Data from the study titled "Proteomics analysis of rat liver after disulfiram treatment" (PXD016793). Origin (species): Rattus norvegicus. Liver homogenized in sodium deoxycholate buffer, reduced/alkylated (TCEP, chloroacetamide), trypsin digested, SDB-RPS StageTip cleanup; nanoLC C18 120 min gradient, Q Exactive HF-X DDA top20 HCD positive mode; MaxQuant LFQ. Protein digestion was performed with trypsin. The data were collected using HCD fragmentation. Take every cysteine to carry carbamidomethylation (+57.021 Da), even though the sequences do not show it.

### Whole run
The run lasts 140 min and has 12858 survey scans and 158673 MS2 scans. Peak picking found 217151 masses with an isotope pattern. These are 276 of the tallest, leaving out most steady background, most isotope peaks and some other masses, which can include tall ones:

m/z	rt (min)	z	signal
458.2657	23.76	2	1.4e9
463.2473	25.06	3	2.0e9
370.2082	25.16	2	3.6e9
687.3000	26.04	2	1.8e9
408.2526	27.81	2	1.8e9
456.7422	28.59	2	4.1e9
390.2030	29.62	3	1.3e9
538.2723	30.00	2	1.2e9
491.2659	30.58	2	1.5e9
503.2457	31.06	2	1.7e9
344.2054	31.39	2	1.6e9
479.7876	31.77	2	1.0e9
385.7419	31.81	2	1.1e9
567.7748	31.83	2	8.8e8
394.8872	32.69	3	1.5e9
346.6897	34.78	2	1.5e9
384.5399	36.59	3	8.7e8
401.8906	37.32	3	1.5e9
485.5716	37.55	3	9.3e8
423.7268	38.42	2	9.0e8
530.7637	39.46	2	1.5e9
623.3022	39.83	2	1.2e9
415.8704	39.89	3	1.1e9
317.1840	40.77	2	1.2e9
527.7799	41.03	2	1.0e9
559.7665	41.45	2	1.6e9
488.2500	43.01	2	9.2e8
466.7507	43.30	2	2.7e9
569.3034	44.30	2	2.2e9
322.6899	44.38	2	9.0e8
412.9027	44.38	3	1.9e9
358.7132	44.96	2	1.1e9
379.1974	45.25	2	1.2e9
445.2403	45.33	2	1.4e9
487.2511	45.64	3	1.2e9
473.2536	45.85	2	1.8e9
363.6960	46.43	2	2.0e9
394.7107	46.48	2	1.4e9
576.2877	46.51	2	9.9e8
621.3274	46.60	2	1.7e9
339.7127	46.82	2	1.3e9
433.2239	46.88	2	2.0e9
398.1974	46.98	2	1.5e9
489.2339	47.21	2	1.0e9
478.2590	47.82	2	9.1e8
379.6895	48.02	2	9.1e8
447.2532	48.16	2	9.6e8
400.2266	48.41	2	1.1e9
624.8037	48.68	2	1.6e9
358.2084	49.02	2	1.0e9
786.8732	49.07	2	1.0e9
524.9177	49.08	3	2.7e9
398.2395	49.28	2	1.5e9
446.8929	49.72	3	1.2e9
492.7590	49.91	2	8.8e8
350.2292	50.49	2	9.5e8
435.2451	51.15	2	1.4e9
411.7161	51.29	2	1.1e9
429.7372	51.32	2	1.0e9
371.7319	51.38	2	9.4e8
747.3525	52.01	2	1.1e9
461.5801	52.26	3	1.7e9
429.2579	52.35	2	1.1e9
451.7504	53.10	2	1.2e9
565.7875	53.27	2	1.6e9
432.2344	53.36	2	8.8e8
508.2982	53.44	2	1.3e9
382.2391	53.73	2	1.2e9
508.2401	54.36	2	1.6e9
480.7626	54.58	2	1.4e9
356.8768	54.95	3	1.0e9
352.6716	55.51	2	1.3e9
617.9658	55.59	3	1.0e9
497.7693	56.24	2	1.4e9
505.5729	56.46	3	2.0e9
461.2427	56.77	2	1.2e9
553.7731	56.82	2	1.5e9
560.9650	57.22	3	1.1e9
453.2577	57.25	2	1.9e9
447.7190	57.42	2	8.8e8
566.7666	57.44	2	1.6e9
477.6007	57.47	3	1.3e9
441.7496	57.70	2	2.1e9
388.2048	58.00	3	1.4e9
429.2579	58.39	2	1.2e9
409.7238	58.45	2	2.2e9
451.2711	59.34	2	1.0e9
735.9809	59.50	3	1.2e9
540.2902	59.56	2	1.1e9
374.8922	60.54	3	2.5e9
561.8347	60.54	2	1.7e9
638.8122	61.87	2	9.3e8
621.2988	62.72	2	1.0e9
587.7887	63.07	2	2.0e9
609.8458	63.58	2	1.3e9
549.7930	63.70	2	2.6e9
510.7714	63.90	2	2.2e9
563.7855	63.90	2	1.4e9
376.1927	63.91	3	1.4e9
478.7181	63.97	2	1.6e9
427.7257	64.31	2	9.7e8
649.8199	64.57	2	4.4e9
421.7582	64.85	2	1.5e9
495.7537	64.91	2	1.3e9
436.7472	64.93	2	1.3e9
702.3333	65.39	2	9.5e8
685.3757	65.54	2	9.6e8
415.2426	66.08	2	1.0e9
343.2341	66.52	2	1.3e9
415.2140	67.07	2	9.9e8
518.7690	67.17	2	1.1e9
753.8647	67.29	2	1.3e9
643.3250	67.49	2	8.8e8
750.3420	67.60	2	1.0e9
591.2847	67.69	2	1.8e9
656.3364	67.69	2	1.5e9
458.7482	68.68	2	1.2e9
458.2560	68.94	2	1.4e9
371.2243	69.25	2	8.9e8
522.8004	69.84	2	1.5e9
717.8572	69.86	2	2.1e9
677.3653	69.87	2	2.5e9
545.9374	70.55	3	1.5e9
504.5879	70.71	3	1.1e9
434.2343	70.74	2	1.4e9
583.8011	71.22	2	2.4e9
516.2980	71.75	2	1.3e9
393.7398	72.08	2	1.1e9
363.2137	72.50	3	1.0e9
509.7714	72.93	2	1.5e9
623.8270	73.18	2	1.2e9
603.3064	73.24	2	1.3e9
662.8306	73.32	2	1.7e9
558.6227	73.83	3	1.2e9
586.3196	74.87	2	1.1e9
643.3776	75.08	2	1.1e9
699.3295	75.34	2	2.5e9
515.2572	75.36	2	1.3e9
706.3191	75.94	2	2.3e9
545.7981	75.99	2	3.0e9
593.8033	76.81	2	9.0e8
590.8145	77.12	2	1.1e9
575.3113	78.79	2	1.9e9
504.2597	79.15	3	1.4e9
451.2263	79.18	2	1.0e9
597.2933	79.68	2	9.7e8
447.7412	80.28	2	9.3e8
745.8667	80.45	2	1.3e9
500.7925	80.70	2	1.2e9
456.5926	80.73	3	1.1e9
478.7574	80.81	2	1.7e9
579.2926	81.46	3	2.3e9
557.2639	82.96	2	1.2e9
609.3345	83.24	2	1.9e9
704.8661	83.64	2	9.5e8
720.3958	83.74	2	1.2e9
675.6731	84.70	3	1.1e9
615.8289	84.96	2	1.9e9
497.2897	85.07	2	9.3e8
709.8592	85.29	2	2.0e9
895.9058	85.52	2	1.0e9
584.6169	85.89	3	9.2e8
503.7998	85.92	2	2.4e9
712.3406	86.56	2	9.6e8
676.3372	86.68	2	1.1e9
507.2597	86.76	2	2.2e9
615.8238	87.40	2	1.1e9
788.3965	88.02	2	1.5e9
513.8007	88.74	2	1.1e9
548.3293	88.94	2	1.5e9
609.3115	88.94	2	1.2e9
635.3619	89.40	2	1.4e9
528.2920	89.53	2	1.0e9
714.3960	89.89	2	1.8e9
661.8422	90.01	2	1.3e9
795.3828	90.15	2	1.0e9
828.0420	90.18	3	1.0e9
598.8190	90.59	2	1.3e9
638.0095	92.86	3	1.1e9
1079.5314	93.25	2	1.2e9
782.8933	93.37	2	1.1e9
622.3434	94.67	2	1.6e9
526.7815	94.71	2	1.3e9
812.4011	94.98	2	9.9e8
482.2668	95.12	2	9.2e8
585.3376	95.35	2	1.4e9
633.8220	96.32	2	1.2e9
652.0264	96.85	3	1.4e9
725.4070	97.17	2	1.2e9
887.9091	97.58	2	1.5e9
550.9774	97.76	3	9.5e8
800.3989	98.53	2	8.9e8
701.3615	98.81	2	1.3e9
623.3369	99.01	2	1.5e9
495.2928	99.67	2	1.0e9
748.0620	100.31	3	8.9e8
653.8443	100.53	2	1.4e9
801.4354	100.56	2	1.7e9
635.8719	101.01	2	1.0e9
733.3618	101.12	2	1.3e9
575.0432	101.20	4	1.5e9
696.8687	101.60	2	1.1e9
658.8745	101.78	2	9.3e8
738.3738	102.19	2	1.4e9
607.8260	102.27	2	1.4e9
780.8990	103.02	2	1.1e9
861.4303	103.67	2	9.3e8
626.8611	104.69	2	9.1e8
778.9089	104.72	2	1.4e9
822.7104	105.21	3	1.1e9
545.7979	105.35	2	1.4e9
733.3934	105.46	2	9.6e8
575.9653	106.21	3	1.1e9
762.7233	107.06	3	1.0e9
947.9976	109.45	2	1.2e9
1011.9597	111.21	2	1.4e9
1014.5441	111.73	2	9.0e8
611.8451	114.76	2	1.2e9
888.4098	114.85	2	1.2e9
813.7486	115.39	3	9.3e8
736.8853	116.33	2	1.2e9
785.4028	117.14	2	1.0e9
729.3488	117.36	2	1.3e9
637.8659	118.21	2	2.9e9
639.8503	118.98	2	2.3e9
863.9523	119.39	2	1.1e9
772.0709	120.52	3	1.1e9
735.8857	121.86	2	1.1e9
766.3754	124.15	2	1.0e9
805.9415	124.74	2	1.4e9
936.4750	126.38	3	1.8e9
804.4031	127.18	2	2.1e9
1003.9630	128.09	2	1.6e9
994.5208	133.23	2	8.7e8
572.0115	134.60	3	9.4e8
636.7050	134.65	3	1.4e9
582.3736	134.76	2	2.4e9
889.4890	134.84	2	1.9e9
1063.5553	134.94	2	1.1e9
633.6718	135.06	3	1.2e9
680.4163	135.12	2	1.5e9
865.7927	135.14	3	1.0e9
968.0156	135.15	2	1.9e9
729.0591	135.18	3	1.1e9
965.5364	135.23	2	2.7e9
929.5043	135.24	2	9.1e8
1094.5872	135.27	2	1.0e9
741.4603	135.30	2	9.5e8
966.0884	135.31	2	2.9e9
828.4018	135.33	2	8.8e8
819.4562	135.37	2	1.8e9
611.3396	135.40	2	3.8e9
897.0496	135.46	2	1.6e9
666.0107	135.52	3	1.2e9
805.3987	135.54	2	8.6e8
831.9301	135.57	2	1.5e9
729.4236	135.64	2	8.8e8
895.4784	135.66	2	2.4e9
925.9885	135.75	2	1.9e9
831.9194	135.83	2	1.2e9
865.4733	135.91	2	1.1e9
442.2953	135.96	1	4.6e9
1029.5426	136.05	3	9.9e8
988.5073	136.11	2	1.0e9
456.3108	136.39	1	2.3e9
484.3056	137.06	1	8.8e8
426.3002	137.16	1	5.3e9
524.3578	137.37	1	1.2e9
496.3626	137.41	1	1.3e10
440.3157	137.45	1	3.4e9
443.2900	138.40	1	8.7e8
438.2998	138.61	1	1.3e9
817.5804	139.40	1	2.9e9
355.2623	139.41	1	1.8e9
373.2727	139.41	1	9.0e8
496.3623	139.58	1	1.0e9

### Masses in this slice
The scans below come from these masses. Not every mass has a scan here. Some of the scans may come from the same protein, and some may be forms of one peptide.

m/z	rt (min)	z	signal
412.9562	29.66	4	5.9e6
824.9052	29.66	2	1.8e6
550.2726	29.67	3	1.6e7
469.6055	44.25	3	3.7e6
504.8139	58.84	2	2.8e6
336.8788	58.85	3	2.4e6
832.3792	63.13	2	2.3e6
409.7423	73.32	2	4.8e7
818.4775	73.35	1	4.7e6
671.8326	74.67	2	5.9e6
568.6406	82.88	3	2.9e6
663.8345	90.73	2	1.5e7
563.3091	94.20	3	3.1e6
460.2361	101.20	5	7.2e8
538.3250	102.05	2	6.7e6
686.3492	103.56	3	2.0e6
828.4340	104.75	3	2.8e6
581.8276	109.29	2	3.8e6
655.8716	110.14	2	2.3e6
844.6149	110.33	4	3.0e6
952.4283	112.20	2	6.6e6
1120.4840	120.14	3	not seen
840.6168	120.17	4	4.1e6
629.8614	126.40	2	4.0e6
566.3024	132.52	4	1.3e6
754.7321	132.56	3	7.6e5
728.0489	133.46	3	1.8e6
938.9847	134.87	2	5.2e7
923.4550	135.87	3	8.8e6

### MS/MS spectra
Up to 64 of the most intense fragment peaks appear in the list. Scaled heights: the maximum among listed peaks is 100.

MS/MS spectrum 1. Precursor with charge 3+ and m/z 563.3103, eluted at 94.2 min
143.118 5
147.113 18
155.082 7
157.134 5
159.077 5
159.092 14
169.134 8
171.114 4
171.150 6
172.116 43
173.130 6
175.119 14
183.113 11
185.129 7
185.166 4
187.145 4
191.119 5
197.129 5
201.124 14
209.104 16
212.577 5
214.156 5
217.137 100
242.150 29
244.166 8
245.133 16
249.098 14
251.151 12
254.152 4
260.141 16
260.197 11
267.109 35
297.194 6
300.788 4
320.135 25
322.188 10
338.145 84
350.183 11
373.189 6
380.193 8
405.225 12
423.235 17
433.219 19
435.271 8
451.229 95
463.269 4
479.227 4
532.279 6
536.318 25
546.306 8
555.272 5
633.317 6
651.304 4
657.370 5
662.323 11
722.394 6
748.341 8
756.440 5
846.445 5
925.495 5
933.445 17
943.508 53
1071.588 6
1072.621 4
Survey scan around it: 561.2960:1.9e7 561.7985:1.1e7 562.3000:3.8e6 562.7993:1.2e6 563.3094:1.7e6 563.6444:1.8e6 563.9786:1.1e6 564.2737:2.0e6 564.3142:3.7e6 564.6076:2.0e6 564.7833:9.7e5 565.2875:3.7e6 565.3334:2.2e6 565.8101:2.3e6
Marked peaks: 147.113: y1 +K; 260.197: y2 +L; 846.445: y8; 722.394: y14^2; 245.133: b2 +MI; 373.189: b4 +AG; 943.508: b9; 1071.588: b11 +AG; 925.495: b9-18; 217.137: a2; 242.150: internal-IAG
Ranked matches:
#1 MIAGIMKPTAGEVELK, very likely, 90%
From: ATP binding cassette subfamily A member 6 (Abca6, M0R890)

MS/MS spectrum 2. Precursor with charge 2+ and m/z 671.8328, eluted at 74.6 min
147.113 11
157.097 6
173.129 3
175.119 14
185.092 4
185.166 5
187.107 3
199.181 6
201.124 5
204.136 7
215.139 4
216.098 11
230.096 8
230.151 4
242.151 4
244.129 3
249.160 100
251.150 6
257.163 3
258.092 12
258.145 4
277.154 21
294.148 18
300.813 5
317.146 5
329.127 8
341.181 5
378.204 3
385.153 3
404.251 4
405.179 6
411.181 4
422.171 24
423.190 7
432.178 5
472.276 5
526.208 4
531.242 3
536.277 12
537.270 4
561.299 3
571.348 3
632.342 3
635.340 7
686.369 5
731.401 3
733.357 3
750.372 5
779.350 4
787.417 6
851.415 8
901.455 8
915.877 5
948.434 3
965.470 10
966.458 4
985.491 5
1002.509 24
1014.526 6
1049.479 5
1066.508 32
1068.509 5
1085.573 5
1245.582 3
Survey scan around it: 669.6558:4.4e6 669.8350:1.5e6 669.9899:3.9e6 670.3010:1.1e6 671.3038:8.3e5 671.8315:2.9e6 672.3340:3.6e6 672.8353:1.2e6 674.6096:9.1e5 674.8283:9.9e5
Marked peaks: 147.113: y1 +K; 294.148: y2 +M(ox); 423.190: y3 +E; 536.277: y4 +L; 635.340: y5 +V; 750.372: y6 +D; 851.415: y7 +T; 965.470: y8 +N; 1066.508: y9 +T; 277.154: b2 +YI; 378.204: b3 +T; 230.151: y2-64; 405.179: y3-18; 472.276: y4-64; 571.348: y5-64; 686.369: y6-64; 787.417: y7-64; 948.434: y8-17; 1002.509: y9-64; 1049.479: y9-17; 249.160: a2; 215.139: internal-IT; 216.098: internal-TN; 317.146: internal-TNT
Ranked matches:
#1 YITNTDVLEM(ox)K, near certain, 99%
From: Transmembrane emp24 domain-containing protein 5 (Tmed5, Q6AXN3)

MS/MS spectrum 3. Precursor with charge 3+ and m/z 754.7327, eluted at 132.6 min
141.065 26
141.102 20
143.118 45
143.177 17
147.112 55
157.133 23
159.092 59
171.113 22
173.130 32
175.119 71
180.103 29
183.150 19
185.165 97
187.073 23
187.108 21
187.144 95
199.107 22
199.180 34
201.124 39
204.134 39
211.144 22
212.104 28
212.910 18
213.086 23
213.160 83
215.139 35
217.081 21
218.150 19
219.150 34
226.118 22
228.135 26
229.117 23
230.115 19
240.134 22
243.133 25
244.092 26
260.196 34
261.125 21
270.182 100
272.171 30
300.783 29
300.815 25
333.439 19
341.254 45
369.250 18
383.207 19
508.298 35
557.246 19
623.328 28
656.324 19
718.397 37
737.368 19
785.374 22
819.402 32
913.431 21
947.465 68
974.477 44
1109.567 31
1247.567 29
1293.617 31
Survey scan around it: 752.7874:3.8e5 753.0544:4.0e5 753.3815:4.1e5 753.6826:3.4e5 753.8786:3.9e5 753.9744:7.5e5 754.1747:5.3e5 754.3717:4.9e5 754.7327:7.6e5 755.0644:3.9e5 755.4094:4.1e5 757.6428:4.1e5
Marked peaks: 175.119: y1 +R; 272.171: y2 +P; 508.298: y4 +HV; 623.328: y5 +D; 1109.567: y9; 947.465: y16^2; 213.160: b2 +IV; 270.182: b3 +G; 369.250: b4 +V; 718.397: y6-18; 185.165: a2; 341.254: a4
Ranked matches:
#1 IVGVPSEKDLDEMLLDHVPR, very likely, 90%
From: ATP binding cassette subfamily A member 6 (Abca6, M0R890)

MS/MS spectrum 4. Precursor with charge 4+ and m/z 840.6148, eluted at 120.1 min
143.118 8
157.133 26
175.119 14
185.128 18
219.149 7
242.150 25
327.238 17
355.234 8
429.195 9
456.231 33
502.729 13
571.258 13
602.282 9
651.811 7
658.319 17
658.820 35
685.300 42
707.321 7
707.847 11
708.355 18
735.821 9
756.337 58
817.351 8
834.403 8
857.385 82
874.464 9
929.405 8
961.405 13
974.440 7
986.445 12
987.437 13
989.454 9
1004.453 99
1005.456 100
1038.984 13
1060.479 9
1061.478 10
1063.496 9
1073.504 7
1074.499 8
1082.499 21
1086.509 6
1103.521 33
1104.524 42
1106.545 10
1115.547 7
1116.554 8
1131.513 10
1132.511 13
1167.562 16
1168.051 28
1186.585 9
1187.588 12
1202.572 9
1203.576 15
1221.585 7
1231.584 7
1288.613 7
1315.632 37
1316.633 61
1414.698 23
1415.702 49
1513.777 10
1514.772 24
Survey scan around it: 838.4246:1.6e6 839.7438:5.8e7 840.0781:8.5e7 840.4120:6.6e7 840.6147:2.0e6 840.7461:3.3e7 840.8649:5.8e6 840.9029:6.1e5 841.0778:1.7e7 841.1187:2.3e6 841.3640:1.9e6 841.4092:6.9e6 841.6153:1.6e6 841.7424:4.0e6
Marked peaks: 1288.613: y11; 735.821: b14^2; 817.351: b15^2 +Y
Ranked matches:
#1 KSDGVHTVETEDGDYMFCFDNTFSTISEK, toss-up, 60%
From: Transmembrane emp24 domain-containing protein 5 (Tmed5, Q6AXN3), if the peptide is right
Likely co-fragmented peptide: ALGISPFHEYAEVVFTANDSGHR [z=3] - 175.119: y1; 185.128: b2; 242.150: b3; 355.234: b4; 456.231: y4; 571.258: y5; 685.300: y6; 756.337: y7; 857.385: y8; 1004.453: y9; 1103.521: y10; 1115.547: b10; 1186.585: b11; 1315.632: b12; 1414.698: b13; 1513.777: b14

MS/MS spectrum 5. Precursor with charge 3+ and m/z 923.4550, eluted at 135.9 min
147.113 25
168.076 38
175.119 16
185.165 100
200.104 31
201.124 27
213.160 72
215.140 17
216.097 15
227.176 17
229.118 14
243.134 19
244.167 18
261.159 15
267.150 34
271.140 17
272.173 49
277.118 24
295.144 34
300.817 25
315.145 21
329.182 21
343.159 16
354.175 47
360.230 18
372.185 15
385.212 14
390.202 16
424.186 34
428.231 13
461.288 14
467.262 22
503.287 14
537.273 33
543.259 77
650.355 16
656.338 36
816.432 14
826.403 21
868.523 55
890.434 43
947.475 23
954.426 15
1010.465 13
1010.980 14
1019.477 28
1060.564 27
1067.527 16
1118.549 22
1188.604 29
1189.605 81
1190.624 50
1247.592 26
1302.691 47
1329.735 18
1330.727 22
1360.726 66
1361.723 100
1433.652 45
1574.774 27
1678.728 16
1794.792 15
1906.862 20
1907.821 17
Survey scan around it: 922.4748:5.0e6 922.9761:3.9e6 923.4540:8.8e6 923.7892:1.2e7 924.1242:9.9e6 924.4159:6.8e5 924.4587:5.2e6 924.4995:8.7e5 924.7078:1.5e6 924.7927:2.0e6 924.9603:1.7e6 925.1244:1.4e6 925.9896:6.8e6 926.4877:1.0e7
Marked peaks: 147.113: y1 +K; 461.288: y3 +WK; 890.434: y7; 1019.477: y8 +E; 1118.549: y9 +V; 1247.592: y10 +E; 1433.652: y12 +GE; 1678.728: y14 +NM; 1906.862: y16 +LD; 1010.465: y17^2 +I; 213.160: b2 +VI; 360.230: b3 +F; 185.165: a2; 343.159: internal-LDN; 390.202: internal-FEL; 424.186: internal-FFE; 503.287: internal-FELI; 537.273: internal-IFFE
Ranked matches:
#1 VIFFELILDNMGEEVEGQEDWKK, near certain, 99%
From: Transmembrane emp24 domain-containing protein 5 (Tmed5, Q6AXN3)

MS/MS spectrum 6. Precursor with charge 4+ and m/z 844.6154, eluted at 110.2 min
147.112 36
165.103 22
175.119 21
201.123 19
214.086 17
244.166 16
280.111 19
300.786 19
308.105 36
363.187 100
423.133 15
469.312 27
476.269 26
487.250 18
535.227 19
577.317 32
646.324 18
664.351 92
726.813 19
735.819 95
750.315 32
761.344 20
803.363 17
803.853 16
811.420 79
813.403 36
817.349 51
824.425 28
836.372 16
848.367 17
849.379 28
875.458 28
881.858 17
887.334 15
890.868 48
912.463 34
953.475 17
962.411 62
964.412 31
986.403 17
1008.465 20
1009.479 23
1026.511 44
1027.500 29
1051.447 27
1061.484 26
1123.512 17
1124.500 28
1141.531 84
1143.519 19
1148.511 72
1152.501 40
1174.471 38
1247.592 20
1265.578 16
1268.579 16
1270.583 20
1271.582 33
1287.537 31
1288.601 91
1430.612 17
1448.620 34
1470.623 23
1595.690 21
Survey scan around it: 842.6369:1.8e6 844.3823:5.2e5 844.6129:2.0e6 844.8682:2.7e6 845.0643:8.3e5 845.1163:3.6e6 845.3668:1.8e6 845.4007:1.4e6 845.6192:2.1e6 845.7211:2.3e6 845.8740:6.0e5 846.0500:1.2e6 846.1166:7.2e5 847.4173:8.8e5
Marked peaks: 147.112: y1 +K; 363.187: y3 +SE; 476.269: y4 +I; 577.317: y5 +T; 664.351: y6 +S; 811.420: y7 +F; 912.463: y8 +T; 1026.511: y9 +N; 1141.531: y10 +D; 1288.601: y11 +F; 1448.620: y12 +C; 1595.690: y13 +F; 487.250: b5; 824.425: b8 +HTV; 953.475: b9 +E; 1470.623: b14; 735.819: b14^2; 817.349: b15^2 +Y; 890.868: b16^2 +M(ox); 964.412: b17^2 +F; 1009.479: y9-17; 1123.512: y10-18; 1124.500: y10-17; 1270.583: y11-18; 1271.582: y11-17; 1430.612: y12-18; 726.813: b14-18^2; 881.858: b16-18^2; 201.123: internal-TV; 280.111: internal-FC-28; 308.105: internal-FC; 423.133: internal-CFD
Ranked matches:
#1 KSDGVHTVETEDGDYM(ox)FCFDNTFSTISEK, near certain, 99%
From: Transmembrane emp24 domain-containing protein 5 (Tmed5, Q6AXN3)

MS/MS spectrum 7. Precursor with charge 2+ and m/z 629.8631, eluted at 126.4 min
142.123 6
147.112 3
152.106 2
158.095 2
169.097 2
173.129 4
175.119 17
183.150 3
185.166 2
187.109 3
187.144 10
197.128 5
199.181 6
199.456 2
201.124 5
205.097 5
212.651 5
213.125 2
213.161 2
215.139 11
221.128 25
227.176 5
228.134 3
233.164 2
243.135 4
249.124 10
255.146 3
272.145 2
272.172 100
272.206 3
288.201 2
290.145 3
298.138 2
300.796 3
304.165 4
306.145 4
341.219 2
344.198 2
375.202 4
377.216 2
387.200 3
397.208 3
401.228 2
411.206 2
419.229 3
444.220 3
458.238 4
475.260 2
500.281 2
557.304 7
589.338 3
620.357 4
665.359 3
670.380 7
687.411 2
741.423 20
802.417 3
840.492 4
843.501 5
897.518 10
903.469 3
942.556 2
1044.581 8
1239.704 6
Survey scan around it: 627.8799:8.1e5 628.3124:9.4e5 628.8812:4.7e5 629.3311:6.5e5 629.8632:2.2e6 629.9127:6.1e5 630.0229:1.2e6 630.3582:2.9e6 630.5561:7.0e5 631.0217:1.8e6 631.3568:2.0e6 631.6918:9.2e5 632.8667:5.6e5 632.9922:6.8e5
Marked peaks: 175.119: y1 +R; 272.172: y2 +P; 387.200: y3 +D; 444.220: y4 +G; 557.304: y5 +L; 670.380: y6 +I; 741.423: y7 +A; 840.492: y8 +V; 897.518: y9 +G; 1044.581: y10 +F; 215.139: b2 +LT; 419.229: b4 +FG; 589.338: b6 +VA; 158.095: y1-17; 255.146: y2-17; 197.128: b2-18; 344.198: b3-18; 500.281: b5-18; 187.144: a2; 199.181: internal-IL-28; 205.097: internal-FG; 227.176: internal-IL; 228.134: internal-GVA; 304.165: internal-FGV; 306.145: internal-TFG; 341.219: internal-GVAI; 375.202: internal-FGVA
Ranked matches:
#1 LTFGVAILGDPR, near certain, 99%
From: ATP binding cassette subfamily A member 6 (Abca6, M0R890)
Likely co-fragmented peptide: TFVSITPAEVGVLVGKDR [z=3] - 249.124: b2; 290.145: y2; 475.260: y4; 687.411: y6; 843.501: y8; 1239.704: y12

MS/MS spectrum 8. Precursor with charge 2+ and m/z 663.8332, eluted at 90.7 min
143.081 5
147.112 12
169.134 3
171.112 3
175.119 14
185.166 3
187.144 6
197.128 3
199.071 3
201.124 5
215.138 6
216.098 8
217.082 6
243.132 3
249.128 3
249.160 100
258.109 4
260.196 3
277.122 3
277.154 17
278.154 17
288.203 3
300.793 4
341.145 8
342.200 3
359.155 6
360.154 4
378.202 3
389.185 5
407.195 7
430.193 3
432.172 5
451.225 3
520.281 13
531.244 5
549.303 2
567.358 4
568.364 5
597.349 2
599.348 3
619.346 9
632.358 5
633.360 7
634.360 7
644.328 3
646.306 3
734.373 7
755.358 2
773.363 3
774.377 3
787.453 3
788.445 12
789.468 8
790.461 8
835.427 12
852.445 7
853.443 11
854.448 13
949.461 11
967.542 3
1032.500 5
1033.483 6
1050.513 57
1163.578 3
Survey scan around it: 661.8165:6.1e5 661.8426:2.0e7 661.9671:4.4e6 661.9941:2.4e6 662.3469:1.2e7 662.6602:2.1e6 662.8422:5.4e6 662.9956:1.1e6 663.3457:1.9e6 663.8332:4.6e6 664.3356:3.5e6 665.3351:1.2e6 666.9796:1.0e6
Relative to scan 2, this peptide measures about 16.00 Da lighter. The peaks in common include scan 2's b2, b3 and y1. Moved by the same mass: scan 2's y2 to 278.154, y3 to 407.195, y4 to 520.281, y5 to 619.346, y6 to 734.373.
Marked peaks: 147.112: y1 +K; 278.154: y2 +M; 407.195: y3 +E; 520.281: y4 +L; 619.346: y5 +V; 734.373: y6 +D; 835.427: y7 +T; 949.461: y8 +N; 1050.513: y9 +T; 277.154: b2 +YI; 378.202: b3 +T; 389.185: y3-18; 1033.483: y9-17; 249.160: a2; 187.144: internal-IT-28; 197.128: internal-IT-18; 199.071: internal-TD-18; 215.138: internal-IT; 216.098: internal-TN; 217.082: internal-TD; 243.132: internal-LE; 342.200: internal-VLE; 430.193: internal-NTDV; 432.172: internal-TNTD
Ranked matches:
#1 YITNTDVLEMK, near certain, 99%
From: Transmembrane emp24 domain-containing protein 5 (Tmed5, Q6AXN3)

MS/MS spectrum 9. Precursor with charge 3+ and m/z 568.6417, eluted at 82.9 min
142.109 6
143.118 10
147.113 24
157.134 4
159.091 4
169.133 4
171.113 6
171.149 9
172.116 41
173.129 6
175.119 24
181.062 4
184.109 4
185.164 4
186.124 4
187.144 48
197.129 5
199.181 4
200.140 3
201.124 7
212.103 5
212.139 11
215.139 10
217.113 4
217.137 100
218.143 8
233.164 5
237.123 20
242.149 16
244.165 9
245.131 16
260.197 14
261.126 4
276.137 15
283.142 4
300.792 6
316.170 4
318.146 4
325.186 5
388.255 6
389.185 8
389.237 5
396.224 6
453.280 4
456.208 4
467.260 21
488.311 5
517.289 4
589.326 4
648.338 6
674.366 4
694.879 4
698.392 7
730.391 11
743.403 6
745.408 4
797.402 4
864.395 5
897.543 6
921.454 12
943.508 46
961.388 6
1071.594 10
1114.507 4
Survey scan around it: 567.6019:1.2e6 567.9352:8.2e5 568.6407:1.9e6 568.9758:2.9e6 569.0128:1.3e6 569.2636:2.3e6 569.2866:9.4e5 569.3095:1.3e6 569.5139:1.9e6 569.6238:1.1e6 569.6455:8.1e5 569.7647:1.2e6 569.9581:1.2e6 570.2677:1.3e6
Relative to scan 1, this peptide measures about 15.99 Da heavier. Recurring here: that scan's b2, y1 and y2. Shifted by that mass, divided by the ion's charge: that scan's y14^2 to 730.391.
Marked peaks: 147.113: y1 +K; 260.197: y2 +L; 389.237: y3 +E; 488.311: y4 +V; 674.366: y6 +GE; 745.408: y7 +A; 943.508: y9 +PT; 1071.594: y10 +K; 694.879: y13^2 +GIM(ox); 730.391: y14^2 +A; 245.131: b2 +MI; 316.170: b3 +A; 698.392: y14-64^2; 743.403: b7-18; 217.137: a2; 242.149: internal-IAG; 318.146: internal-GIM(ox); 389.185: internal-AGIM(ox); 456.208: internal-PTAGE
Ranked matches:
#1 MIAGIM(ox)KPTAGEVELK, near certain, 99%
From: ATP binding cassette subfamily A member 6 (Abca6, M0R890)

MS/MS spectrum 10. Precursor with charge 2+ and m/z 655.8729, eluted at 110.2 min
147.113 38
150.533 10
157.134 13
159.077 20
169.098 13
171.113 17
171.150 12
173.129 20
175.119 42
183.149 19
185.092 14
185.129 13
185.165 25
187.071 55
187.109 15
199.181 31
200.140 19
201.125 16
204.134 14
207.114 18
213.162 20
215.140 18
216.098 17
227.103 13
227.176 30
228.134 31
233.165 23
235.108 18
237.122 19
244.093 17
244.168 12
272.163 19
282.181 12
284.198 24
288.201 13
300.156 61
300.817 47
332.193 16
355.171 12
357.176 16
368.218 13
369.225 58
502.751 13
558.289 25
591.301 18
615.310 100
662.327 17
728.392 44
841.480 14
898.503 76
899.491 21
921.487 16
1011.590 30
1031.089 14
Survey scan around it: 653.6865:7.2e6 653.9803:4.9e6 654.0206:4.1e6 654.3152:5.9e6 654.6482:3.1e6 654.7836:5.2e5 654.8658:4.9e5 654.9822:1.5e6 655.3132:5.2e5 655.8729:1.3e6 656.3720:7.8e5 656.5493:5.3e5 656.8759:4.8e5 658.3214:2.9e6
Marked peaks: 147.113: y1 +K; 204.134: y2 +G; 332.193: y4 +GA; 558.289: y6 +PE; 615.310: y7 +G; 728.392: y8 +L; 841.480: y9 +L; 898.503: y10 +G; 1011.590: y11 +L; 187.071: b2 +GE; 300.156: b3 +I; 187.109: y2-17; 159.077: a2; 272.163: a3; 284.198: internal-ILG
Ranked matches:
#1 GEILGLLGPEGAGK, near certain, 99%
From: ATP binding cassette subfamily A member 6 (Abca6, M0R890)

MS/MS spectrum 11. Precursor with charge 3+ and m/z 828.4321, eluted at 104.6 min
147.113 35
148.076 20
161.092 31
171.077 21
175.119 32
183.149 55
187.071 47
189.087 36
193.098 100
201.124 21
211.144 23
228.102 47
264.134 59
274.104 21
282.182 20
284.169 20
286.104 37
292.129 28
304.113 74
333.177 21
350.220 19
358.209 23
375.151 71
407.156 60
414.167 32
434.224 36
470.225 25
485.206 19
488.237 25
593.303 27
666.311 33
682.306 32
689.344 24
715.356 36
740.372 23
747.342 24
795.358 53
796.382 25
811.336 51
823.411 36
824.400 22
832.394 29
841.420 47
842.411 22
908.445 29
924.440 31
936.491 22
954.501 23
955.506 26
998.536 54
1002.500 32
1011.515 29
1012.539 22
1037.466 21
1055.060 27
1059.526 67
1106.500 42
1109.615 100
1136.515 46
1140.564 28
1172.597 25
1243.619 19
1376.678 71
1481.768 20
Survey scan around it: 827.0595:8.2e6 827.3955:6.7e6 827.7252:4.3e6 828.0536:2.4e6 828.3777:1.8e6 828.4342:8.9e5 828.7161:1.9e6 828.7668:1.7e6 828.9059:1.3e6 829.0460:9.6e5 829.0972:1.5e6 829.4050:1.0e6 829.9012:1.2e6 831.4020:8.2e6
Marked peaks: 147.113: y1 +K; 284.169: y2 +H; 715.356: y6; 1109.615: y10; 1481.768: y13 +DEK; 998.536: y18^2; 1055.060: y19^2 +L; 189.087: b2 +TS; 304.113: b3 +D; 375.151: b4 +A; 488.237: b5 +L; 1002.500: b10; 171.077: b2-18; 286.104: b3-18; 470.225: b5-18; 955.506: b19-17^2; 161.092: a2; 274.104: internal-SDA; 282.182: internal-PAI
Ranked matches:
#1 TSDALSTVNLDEKPAIIASCLHK, very likely, 90%
From: ATP binding cassette subfamily A member 6 (Abca6, M0R890)
Likely co-fragmented peptide: VIHNEFTLGEECELETM(ox)TGEK [z=3] - 333.177: y3; 350.220: b3; 434.224: y4; 593.303: b5; 682.306: y6; 740.372: b6; 841.420: b7; 924.440: y8; 954.501: b8; 1140.564: b10

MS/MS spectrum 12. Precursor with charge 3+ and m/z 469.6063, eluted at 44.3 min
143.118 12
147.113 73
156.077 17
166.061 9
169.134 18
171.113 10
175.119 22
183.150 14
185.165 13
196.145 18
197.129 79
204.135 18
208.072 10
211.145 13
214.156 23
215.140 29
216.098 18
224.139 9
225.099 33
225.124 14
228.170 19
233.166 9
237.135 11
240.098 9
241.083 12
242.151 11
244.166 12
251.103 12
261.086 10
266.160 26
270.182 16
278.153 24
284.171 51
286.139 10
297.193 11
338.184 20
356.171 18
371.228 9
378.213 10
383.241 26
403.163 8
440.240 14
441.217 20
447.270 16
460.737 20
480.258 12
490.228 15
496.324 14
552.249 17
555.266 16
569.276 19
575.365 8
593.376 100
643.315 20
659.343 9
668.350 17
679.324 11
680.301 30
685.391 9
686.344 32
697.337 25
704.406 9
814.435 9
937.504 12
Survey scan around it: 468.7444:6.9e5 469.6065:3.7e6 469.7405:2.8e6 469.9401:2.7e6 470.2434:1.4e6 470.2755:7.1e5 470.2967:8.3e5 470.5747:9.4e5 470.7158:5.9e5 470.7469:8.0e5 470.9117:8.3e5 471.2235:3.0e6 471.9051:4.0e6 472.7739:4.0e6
Marked peaks: 147.113: y1 +K; 284.171: y2 +H; 383.241: y3 +V; 496.324: y4 +L; 593.376: y5 +P; 297.193: y5^2; 937.504: y8 +SQE; 228.170: b2 +VK; 685.391: b6; 814.435: b7 +E; 266.160: y2-18; 704.406: y6-18; 211.145: b2-17; 371.228: internal-KEI; 447.270: internal-PLVH
Ranked matches:
#1 VKEISQEPLVHK, near certain, 99%
From: ATP binding cassette subfamily A member 6 (Abca6, M0R890)

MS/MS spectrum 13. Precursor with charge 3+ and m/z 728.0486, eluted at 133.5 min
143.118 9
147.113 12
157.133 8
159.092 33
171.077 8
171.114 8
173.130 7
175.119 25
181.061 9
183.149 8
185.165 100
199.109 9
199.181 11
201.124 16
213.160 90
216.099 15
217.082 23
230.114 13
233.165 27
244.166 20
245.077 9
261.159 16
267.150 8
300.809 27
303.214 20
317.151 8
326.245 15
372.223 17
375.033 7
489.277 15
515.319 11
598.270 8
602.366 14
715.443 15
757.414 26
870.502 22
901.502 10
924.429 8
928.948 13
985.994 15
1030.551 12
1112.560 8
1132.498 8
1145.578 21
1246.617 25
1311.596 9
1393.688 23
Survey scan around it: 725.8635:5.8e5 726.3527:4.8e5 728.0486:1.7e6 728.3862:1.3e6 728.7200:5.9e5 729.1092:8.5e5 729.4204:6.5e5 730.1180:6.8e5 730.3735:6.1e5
Marked peaks: 147.113: y1 +K; 303.214: y2 +R; 489.277: y4 +AD; 602.366: y5 +L; 715.443: y6 +I; 901.502: y8 +AD; 1030.551: y9 +E; 1145.578: y10 +D; 1246.617: y11 +T; 1393.688: y12 +F; 928.948: y16^2; 213.160: b2 +VI; 326.245: b3 +L; 185.165: a2; 217.082: internal-TD; 230.114: internal-TQ; 233.165: internal-LF-28; 245.077: internal-DE; 261.159: internal-LF
Ranked matches:
#1 VILFSTQFTDEADILADRK, near certain, 99%
From: ATP binding cassette subfamily A member 6 (Abca6, M0R890)

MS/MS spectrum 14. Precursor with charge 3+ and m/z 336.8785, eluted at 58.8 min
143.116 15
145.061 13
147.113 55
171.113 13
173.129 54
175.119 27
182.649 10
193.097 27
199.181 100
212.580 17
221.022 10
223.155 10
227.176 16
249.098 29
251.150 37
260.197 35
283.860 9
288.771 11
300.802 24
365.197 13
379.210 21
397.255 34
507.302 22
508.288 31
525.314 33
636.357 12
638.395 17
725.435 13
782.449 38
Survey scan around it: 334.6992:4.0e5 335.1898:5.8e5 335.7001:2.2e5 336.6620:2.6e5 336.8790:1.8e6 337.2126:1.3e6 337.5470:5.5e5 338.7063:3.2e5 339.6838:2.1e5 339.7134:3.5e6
Marked peaks: 147.113: y1 +K; 260.197: y2 +L; 397.255: y3 +H; 525.314: y4 +Q; 638.395: y5 +I; 725.435: y6 +S; 782.449: y7 +G; 227.176: b2 +LI; 507.302: y4-18; 508.288: y4-17; 199.181: a2; 143.116: internal-IG-28; 145.061: internal-GS; 171.113: internal-IG; 223.155: internal-HL-28; 251.150: internal-HL; 379.210: internal-IQH
Ranked matches:
#1 LIGSIQHLK, near certain, 99%
From: ATP binding cassette subfamily A member 6 (Abca6, M0R890)

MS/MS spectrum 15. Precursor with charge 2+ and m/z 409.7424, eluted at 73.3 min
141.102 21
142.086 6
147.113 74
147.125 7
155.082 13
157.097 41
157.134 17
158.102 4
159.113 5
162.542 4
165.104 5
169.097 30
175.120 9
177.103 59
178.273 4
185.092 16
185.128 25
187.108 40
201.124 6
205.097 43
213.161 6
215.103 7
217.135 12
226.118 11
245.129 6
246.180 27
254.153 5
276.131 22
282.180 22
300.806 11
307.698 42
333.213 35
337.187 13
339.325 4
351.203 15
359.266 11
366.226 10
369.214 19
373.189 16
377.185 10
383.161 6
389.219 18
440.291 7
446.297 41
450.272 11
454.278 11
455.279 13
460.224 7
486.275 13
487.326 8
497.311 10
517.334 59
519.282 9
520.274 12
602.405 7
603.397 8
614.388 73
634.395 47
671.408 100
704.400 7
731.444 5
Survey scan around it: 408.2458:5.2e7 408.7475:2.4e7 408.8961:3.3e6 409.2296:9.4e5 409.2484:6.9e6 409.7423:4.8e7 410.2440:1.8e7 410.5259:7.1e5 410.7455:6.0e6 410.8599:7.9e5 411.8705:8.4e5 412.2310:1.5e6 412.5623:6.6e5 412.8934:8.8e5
Marked peaks: 147.113: y1 +K; 246.180: y2 +V; 333.213: y3 +S; 446.297: y4 +L; 517.334: y5 +A; 614.388: y6 +P; 307.698: y6^2; 671.408: y7 +G; 205.097: b2 +FG; 373.189: b4 +PA; 486.275: b5 +L; 177.103: a2; 141.102: internal-PA-28; 155.082: internal-GP; 157.134: internal-AL-28; 159.113: internal-SV-28; 169.097: internal-PA; 185.128: internal-AL; 187.108: internal-SV; 201.124: internal-LS; 226.118: internal-GPA; 282.180: internal-PAL; 369.214: internal-PALS
Ranked matches:
#1 FGPALSVK, near certain, 99%
From: Polyadenylate-binding protein 1 (Pabpc1, Q9EPH8)

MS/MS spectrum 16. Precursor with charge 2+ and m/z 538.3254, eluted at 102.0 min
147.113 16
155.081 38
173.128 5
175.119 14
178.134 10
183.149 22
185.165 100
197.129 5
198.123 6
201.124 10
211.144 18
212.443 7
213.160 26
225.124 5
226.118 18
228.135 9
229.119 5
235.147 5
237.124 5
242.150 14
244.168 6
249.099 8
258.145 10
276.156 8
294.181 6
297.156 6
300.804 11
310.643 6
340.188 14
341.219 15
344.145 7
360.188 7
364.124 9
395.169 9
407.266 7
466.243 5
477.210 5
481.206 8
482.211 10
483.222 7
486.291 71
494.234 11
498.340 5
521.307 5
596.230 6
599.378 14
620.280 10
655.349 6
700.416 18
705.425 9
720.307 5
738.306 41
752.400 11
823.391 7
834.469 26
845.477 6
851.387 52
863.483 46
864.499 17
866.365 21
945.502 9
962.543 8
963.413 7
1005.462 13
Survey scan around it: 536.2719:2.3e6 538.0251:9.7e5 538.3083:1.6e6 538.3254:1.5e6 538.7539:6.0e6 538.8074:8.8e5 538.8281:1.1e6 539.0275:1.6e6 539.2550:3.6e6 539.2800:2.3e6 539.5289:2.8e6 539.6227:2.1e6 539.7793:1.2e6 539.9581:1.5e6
Marked peaks: 147.113: y1 +K; 276.156: y2 +E; 486.291: y4 +PL; 599.378: y5 +L; 700.416: y6 +T; 863.483: y7 +Y; 962.543: y8 +V; 213.160: b2 +LV; 258.145: y2-18; 845.477: y7-18; 185.165: a2; 340.188: internal-PLE
Ranked matches:
#1 LVYTLPLEK, near certain, 99%
From: ATP binding cassette subfamily A member 6 (Abca6, M0R890)
Likely co-fragmented peptide: LQEALNLFK [z=2] - 242.150: b2; 294.181: y2; 407.266: y3; 521.307: y4; 705.425: y6; 834.469: y7

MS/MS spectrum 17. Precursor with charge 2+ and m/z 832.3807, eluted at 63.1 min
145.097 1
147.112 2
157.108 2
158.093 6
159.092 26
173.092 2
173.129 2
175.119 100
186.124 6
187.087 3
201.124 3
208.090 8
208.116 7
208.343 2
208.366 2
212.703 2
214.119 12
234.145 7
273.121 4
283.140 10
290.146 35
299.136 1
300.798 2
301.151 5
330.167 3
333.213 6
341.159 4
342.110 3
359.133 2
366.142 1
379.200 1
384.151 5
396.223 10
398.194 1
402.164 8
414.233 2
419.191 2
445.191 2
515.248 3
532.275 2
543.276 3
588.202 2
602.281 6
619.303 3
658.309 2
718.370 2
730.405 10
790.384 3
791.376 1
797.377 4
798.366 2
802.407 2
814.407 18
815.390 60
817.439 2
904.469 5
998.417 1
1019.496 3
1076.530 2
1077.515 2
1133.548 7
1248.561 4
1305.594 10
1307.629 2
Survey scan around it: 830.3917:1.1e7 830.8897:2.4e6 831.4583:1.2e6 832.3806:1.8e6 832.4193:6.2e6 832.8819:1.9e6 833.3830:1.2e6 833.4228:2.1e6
Marked peaks: 147.112: y1 +K; 234.145: y2 +S; 333.213: y3 +V; 730.405: y7; 817.439: y8 +S; 904.469: y9 +S; 1019.496: y10 +D; 1076.530: y11 +G; 1133.548: y12 +G; 1248.561: y13 +D; 1305.594: y14 +G; 173.092: b2 +AT; 341.159: b3-18; 145.097: a2; 159.092: immonium W
Ranked matches:
#1 ATWGDGGDSSPSNVVSK, near certain, 99%
From: Synaptosomal-associated protein 23 (Snap23, O70377)

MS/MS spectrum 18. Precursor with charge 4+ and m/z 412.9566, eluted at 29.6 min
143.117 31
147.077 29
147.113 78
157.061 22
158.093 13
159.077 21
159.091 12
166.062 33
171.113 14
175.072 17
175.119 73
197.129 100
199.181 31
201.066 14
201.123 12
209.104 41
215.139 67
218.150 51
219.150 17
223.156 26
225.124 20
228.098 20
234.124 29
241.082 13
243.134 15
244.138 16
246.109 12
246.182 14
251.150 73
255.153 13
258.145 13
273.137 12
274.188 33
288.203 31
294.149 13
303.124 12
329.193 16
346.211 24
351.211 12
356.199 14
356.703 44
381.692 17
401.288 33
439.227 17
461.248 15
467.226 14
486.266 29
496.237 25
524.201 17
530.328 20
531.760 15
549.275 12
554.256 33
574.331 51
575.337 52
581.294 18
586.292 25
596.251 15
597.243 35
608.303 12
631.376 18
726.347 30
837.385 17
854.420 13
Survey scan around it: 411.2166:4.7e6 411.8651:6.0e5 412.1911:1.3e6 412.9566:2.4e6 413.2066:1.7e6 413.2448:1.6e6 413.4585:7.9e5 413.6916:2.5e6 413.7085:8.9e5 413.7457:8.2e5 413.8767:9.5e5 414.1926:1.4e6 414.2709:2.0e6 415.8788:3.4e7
Marked peaks: 147.113: y1 +K; 218.150: y2 +A; 346.211: y4 +GA; 726.347: y8; 854.420: y9 +Q; 496.237: y10^2 +H; 531.760: y11^2 +A; 581.294: y12^2 +V; 243.134: b2 +EL; 201.123: y2-17; 837.385: y9-17; 608.303: y13-17^2; 225.124: b2-18; 215.139: a2; 228.098: internal-SSA-18; 246.109: internal-SSA; 258.145: internal-SAV
Ranked matches:
#1 ELSSAVAHQGEGHGAAK, near certain, 99%
From: ATP binding cassette subfamily A member 6 (Abca6, M0R890)

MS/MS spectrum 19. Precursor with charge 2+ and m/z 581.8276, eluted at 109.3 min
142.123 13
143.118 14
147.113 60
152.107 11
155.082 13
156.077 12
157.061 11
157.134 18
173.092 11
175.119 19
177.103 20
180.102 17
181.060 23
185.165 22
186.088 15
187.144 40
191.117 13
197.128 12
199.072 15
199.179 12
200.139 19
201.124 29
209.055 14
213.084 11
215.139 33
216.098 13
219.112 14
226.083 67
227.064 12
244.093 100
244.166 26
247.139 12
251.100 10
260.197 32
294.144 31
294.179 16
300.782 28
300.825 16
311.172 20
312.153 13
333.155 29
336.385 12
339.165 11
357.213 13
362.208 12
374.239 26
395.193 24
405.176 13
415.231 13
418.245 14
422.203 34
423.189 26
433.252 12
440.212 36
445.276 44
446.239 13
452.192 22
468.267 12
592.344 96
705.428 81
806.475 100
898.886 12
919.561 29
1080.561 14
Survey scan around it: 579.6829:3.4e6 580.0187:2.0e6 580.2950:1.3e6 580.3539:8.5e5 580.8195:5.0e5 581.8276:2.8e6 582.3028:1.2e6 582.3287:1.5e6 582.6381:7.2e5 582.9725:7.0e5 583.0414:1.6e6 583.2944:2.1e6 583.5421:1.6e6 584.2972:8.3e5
Marked peaks: 147.113: y1 +K; 260.197: y2 +I; 374.239: y3 +N; 445.276: y4 +A; 592.344: y5 +F; 705.428: y6 +L; 806.475: y7 +T; 919.561: y8 +L; 244.093: b2 +EN; 357.213: y3-17; 226.083: b2-18; 227.064: b2-17; 339.165: b3-18; 440.212: b4-18; 216.098: a2; 186.088: internal-AN; 187.144: internal-LT-28; 191.117: internal-FA-28; 197.128: internal-LT-18; 215.139: internal-LT; 219.112: internal-FA; 333.155: internal-FAN; 362.208: internal-TLF; 446.239: internal-LFAN
Ranked matches:
#1 ENLTLFANIK, near certain, 99%
From: ATP binding cassette subfamily A member 6 (Abca6, M0R890)

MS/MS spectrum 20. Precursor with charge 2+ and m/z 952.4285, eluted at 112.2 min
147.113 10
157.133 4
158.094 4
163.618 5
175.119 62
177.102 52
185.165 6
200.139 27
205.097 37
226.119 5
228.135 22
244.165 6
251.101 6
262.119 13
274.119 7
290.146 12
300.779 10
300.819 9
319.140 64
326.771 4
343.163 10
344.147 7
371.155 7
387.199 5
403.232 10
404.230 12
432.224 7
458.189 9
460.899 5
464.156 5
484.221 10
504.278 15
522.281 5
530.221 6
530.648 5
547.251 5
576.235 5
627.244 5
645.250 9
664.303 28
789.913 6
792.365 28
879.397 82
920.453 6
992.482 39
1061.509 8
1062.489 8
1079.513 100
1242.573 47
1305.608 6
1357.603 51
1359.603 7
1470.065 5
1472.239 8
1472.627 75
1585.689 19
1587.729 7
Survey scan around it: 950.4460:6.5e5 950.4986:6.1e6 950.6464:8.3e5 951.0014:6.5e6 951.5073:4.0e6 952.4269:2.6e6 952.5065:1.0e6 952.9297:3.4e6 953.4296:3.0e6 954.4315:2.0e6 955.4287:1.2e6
Marked peaks: 175.119: y1 +R; 290.146: y2 +D; 403.232: y3 +L; 504.278: y4 +T; 664.303: y5 +C; 792.365: y6 +Q; 879.397: y7 +S; 992.482: y8 +L; 1079.513: y9 +S; 1242.573: y10 +Y; 1357.603: y11 +D; 1472.627: y12 +D; 205.097: b2 +GF; 319.140: b3 +N; 432.224: b4 +L; 547.251: b5 +D; 158.094: y1-17; 1061.509: y9-18; 1062.489: y9-17; 530.221: b5-17; 645.250: b6-17; 177.102: a2; 404.230: a4; 200.139: internal-NL-28; 228.135: internal-NL; 251.101: internal-YS; 262.119: internal-FN; 343.163: internal-NLD; 344.147: internal-LDD; 458.189: internal-NLDD
Ranked matches:
#1 GFNLDDYSLSQCTLDR, near certain, 99%
From: ATP binding cassette subfamily A member 6 (Abca6, M0R890)

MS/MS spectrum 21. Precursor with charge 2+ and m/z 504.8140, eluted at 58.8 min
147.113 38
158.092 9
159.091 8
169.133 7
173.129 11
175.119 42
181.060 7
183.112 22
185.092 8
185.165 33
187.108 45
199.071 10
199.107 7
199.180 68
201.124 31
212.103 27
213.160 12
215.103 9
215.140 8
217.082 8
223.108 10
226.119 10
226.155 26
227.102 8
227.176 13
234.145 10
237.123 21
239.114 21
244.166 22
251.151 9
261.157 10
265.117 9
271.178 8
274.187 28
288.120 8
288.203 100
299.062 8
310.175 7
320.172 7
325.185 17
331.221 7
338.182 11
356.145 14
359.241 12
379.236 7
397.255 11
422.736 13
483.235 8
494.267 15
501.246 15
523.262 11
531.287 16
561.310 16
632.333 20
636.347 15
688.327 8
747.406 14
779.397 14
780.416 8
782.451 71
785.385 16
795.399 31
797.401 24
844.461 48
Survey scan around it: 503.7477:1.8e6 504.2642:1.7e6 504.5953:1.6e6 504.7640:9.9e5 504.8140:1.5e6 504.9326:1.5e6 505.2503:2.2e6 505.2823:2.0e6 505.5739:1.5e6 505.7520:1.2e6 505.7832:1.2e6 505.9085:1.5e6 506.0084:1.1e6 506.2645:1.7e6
Marked peaks: 147.113: y1 +K; 397.255: y3 +HL; 782.451: y7; 227.176: b2 +LI; 199.180: a2
Ranked matches:
#1 LIGSIQHLK, long shot, 35%
From: ATP binding cassette subfamily A member 6 (Abca6, M0R890), if the peptide is right

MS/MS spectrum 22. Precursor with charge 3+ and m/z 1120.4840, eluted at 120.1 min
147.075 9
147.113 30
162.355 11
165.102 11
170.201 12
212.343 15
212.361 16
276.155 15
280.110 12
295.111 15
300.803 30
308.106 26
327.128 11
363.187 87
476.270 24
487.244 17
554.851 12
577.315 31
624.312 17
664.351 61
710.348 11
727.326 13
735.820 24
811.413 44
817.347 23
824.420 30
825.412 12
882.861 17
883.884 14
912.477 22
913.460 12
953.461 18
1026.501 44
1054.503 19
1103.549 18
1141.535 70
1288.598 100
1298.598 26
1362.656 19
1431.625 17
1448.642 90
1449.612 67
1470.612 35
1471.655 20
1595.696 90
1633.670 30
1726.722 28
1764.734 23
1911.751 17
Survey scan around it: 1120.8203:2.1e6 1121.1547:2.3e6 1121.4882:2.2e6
Relative to scan 6, this peptide measures about 16.00 Da lighter. The peaks in common include scan 6's y6, y7, y8, y9, y10, y11, y12 and y13. Shifted by that mass, divided by the ion's charge: that scan's b16^2 to 882.861.
Marked peaks: 147.113: y1 +K; 276.155: y2 +E; 363.187: y3 +S; 476.270: y4 +I; 577.315: y5 +T; 664.351: y6 +S; 811.413: y7 +F; 912.477: y8 +T; 1026.501: y9 +N; 1141.535: y10 +D; 1288.598: y11 +F; 1448.642: y12 +C; 1595.696: y13 +F; 1726.722: y14 +M; 487.244: b5; 624.312: b6 +H; 824.420: b8 +TV; 953.461: b9 +E; 1054.503: b10 +T; 1298.598: b12 +ED; 1470.612: b14 +GD; 735.820: b14^2; 1633.670: b15 +Y; 817.347: b15^2; 1764.734: b16 +M; 882.861: b16^2; 1431.625: y12-17; 280.110: internal-FC-28; 295.111: internal-YM; 308.106: internal-FC
Ranked matches:
#1 KSDGVHTVETEDGDYMFCFDNTFSTISEK, near certain, 99%
From: Transmembrane emp24 domain-containing protein 5 (Tmed5, Q6AXN3)

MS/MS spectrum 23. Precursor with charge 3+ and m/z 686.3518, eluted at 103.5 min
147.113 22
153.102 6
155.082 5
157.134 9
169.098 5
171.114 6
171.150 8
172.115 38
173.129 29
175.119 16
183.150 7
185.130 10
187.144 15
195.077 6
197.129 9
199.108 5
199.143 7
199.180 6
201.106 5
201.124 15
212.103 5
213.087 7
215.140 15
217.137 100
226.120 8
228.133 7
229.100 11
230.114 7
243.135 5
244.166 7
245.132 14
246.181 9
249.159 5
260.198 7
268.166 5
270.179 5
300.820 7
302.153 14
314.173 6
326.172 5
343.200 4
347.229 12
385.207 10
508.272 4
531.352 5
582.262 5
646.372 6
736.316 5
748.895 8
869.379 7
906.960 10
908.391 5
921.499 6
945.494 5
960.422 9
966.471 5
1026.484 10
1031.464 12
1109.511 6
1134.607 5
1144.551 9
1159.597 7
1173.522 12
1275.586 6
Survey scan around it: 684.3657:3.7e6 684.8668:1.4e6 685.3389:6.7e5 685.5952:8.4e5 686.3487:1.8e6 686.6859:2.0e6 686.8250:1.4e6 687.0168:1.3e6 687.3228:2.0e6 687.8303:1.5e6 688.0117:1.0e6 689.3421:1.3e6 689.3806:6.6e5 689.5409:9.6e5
Marked peaks: 147.113: y1 +K; 246.181: y2 +V; 347.229: y3 +T; 531.352: y5 +AL; 646.372: y6 +D; 921.499: y8 +QF; 1134.607: y10 +NV; 748.895: y13^2 +PQH; 906.960: y16^2 +GVC; 245.132: b2 +MI; 302.153: b3 +G; 217.137: a2; 270.179: internal-IGV
Ranked matches:
#1 MIGVCPQHNVQFDALTVK, near certain, 99%
From: ATP binding cassette subfamily A member 6 (Abca6, M0R890)

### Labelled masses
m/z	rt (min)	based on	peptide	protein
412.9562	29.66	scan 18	ELSSAVAHQGEGHGAAK	Abca6
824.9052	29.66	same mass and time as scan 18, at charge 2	ELSSAVAHQGEGHGAAK	Abca6
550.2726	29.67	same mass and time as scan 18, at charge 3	ELSSAVAHQGEGHGAAK	Abca6
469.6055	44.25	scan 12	VKEISQEPLVHK	Abca6
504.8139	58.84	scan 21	LIGSIQHLK (only a guess)	Abca6, if the peptide is right
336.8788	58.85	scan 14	LIGSIQHLK	Abca6
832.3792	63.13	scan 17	ATWGDGGDSSPSNVVSK	Snap23
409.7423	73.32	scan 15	FGPALSVK	Pabpc1
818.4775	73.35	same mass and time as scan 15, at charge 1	FGPALSVK	Pabpc1
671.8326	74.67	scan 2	YITNTDVLEM(ox)K	Tmed5
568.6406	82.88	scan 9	MIAGIM(ox)KPTAGEVELK	Abca6
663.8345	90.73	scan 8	YITNTDVLEMK	Tmed5
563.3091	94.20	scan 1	MIAGIMKPTAGEVELK	Abca6
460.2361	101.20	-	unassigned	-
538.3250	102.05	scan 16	LVYTLPLEK	Abca6
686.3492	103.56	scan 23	MIGVCPQHNVQFDALTVK	Abca6
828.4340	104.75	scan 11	TSDALSTVNLDEKPAIIASCLHK	Abca6
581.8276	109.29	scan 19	ENLTLFANIK	Abca6
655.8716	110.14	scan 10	GEILGLLGPEGAGK	Abca6
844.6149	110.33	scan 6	KSDGVHTVETEDGDYM(ox)FCFDNTFSTISEK	Tmed5
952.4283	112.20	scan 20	GFNLDDYSLSQCTLDR	Abca6
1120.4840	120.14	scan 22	KSDGVHTVETEDGDYMFCFDNTFSTISEK	Tmed5
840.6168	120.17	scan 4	KSDGVHTVETEDGDYMFCFDNTFSTISEK (uncertain)	Tmed5, if the peptide is right
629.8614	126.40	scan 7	LTFGVAILGDPR	Abca6
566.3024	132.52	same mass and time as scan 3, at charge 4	IVGVPSEKDLDEMLLDHVPR	Abca6
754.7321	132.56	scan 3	IVGVPSEKDLDEMLLDHVPR	Abca6
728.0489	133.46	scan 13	VILFSTQFTDEADILADRK	Abca6
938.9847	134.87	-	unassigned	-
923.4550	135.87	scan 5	VIFFELILDNMGEEVEGQEDWKK	Tmed5

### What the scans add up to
- Scans 1, 3, 7, 9, 10, 11, 12, 13, 14, 16, 18, 19, 20 and 23: 13 peptides of ATP binding cassette subfamily A member 6 (Abca6, M0R890). These scans cover residues 105-124, 558-585, 624-635, 666-684, 745-753, 1263-1285, 1314-1327, 1333-1365, 1503-1511, 1524-1535 and 1579-1594 of its 1627 residues. Scan 21 may belong here too.
- Scans 2, 5, 6, 8 and 22: 3 peptides of Transmembrane emp24 domain-containing protein 5 (Tmed5, Q6AXN3). These scans cover residues 90-152 of its 229 residues. Scan 4 may belong here too.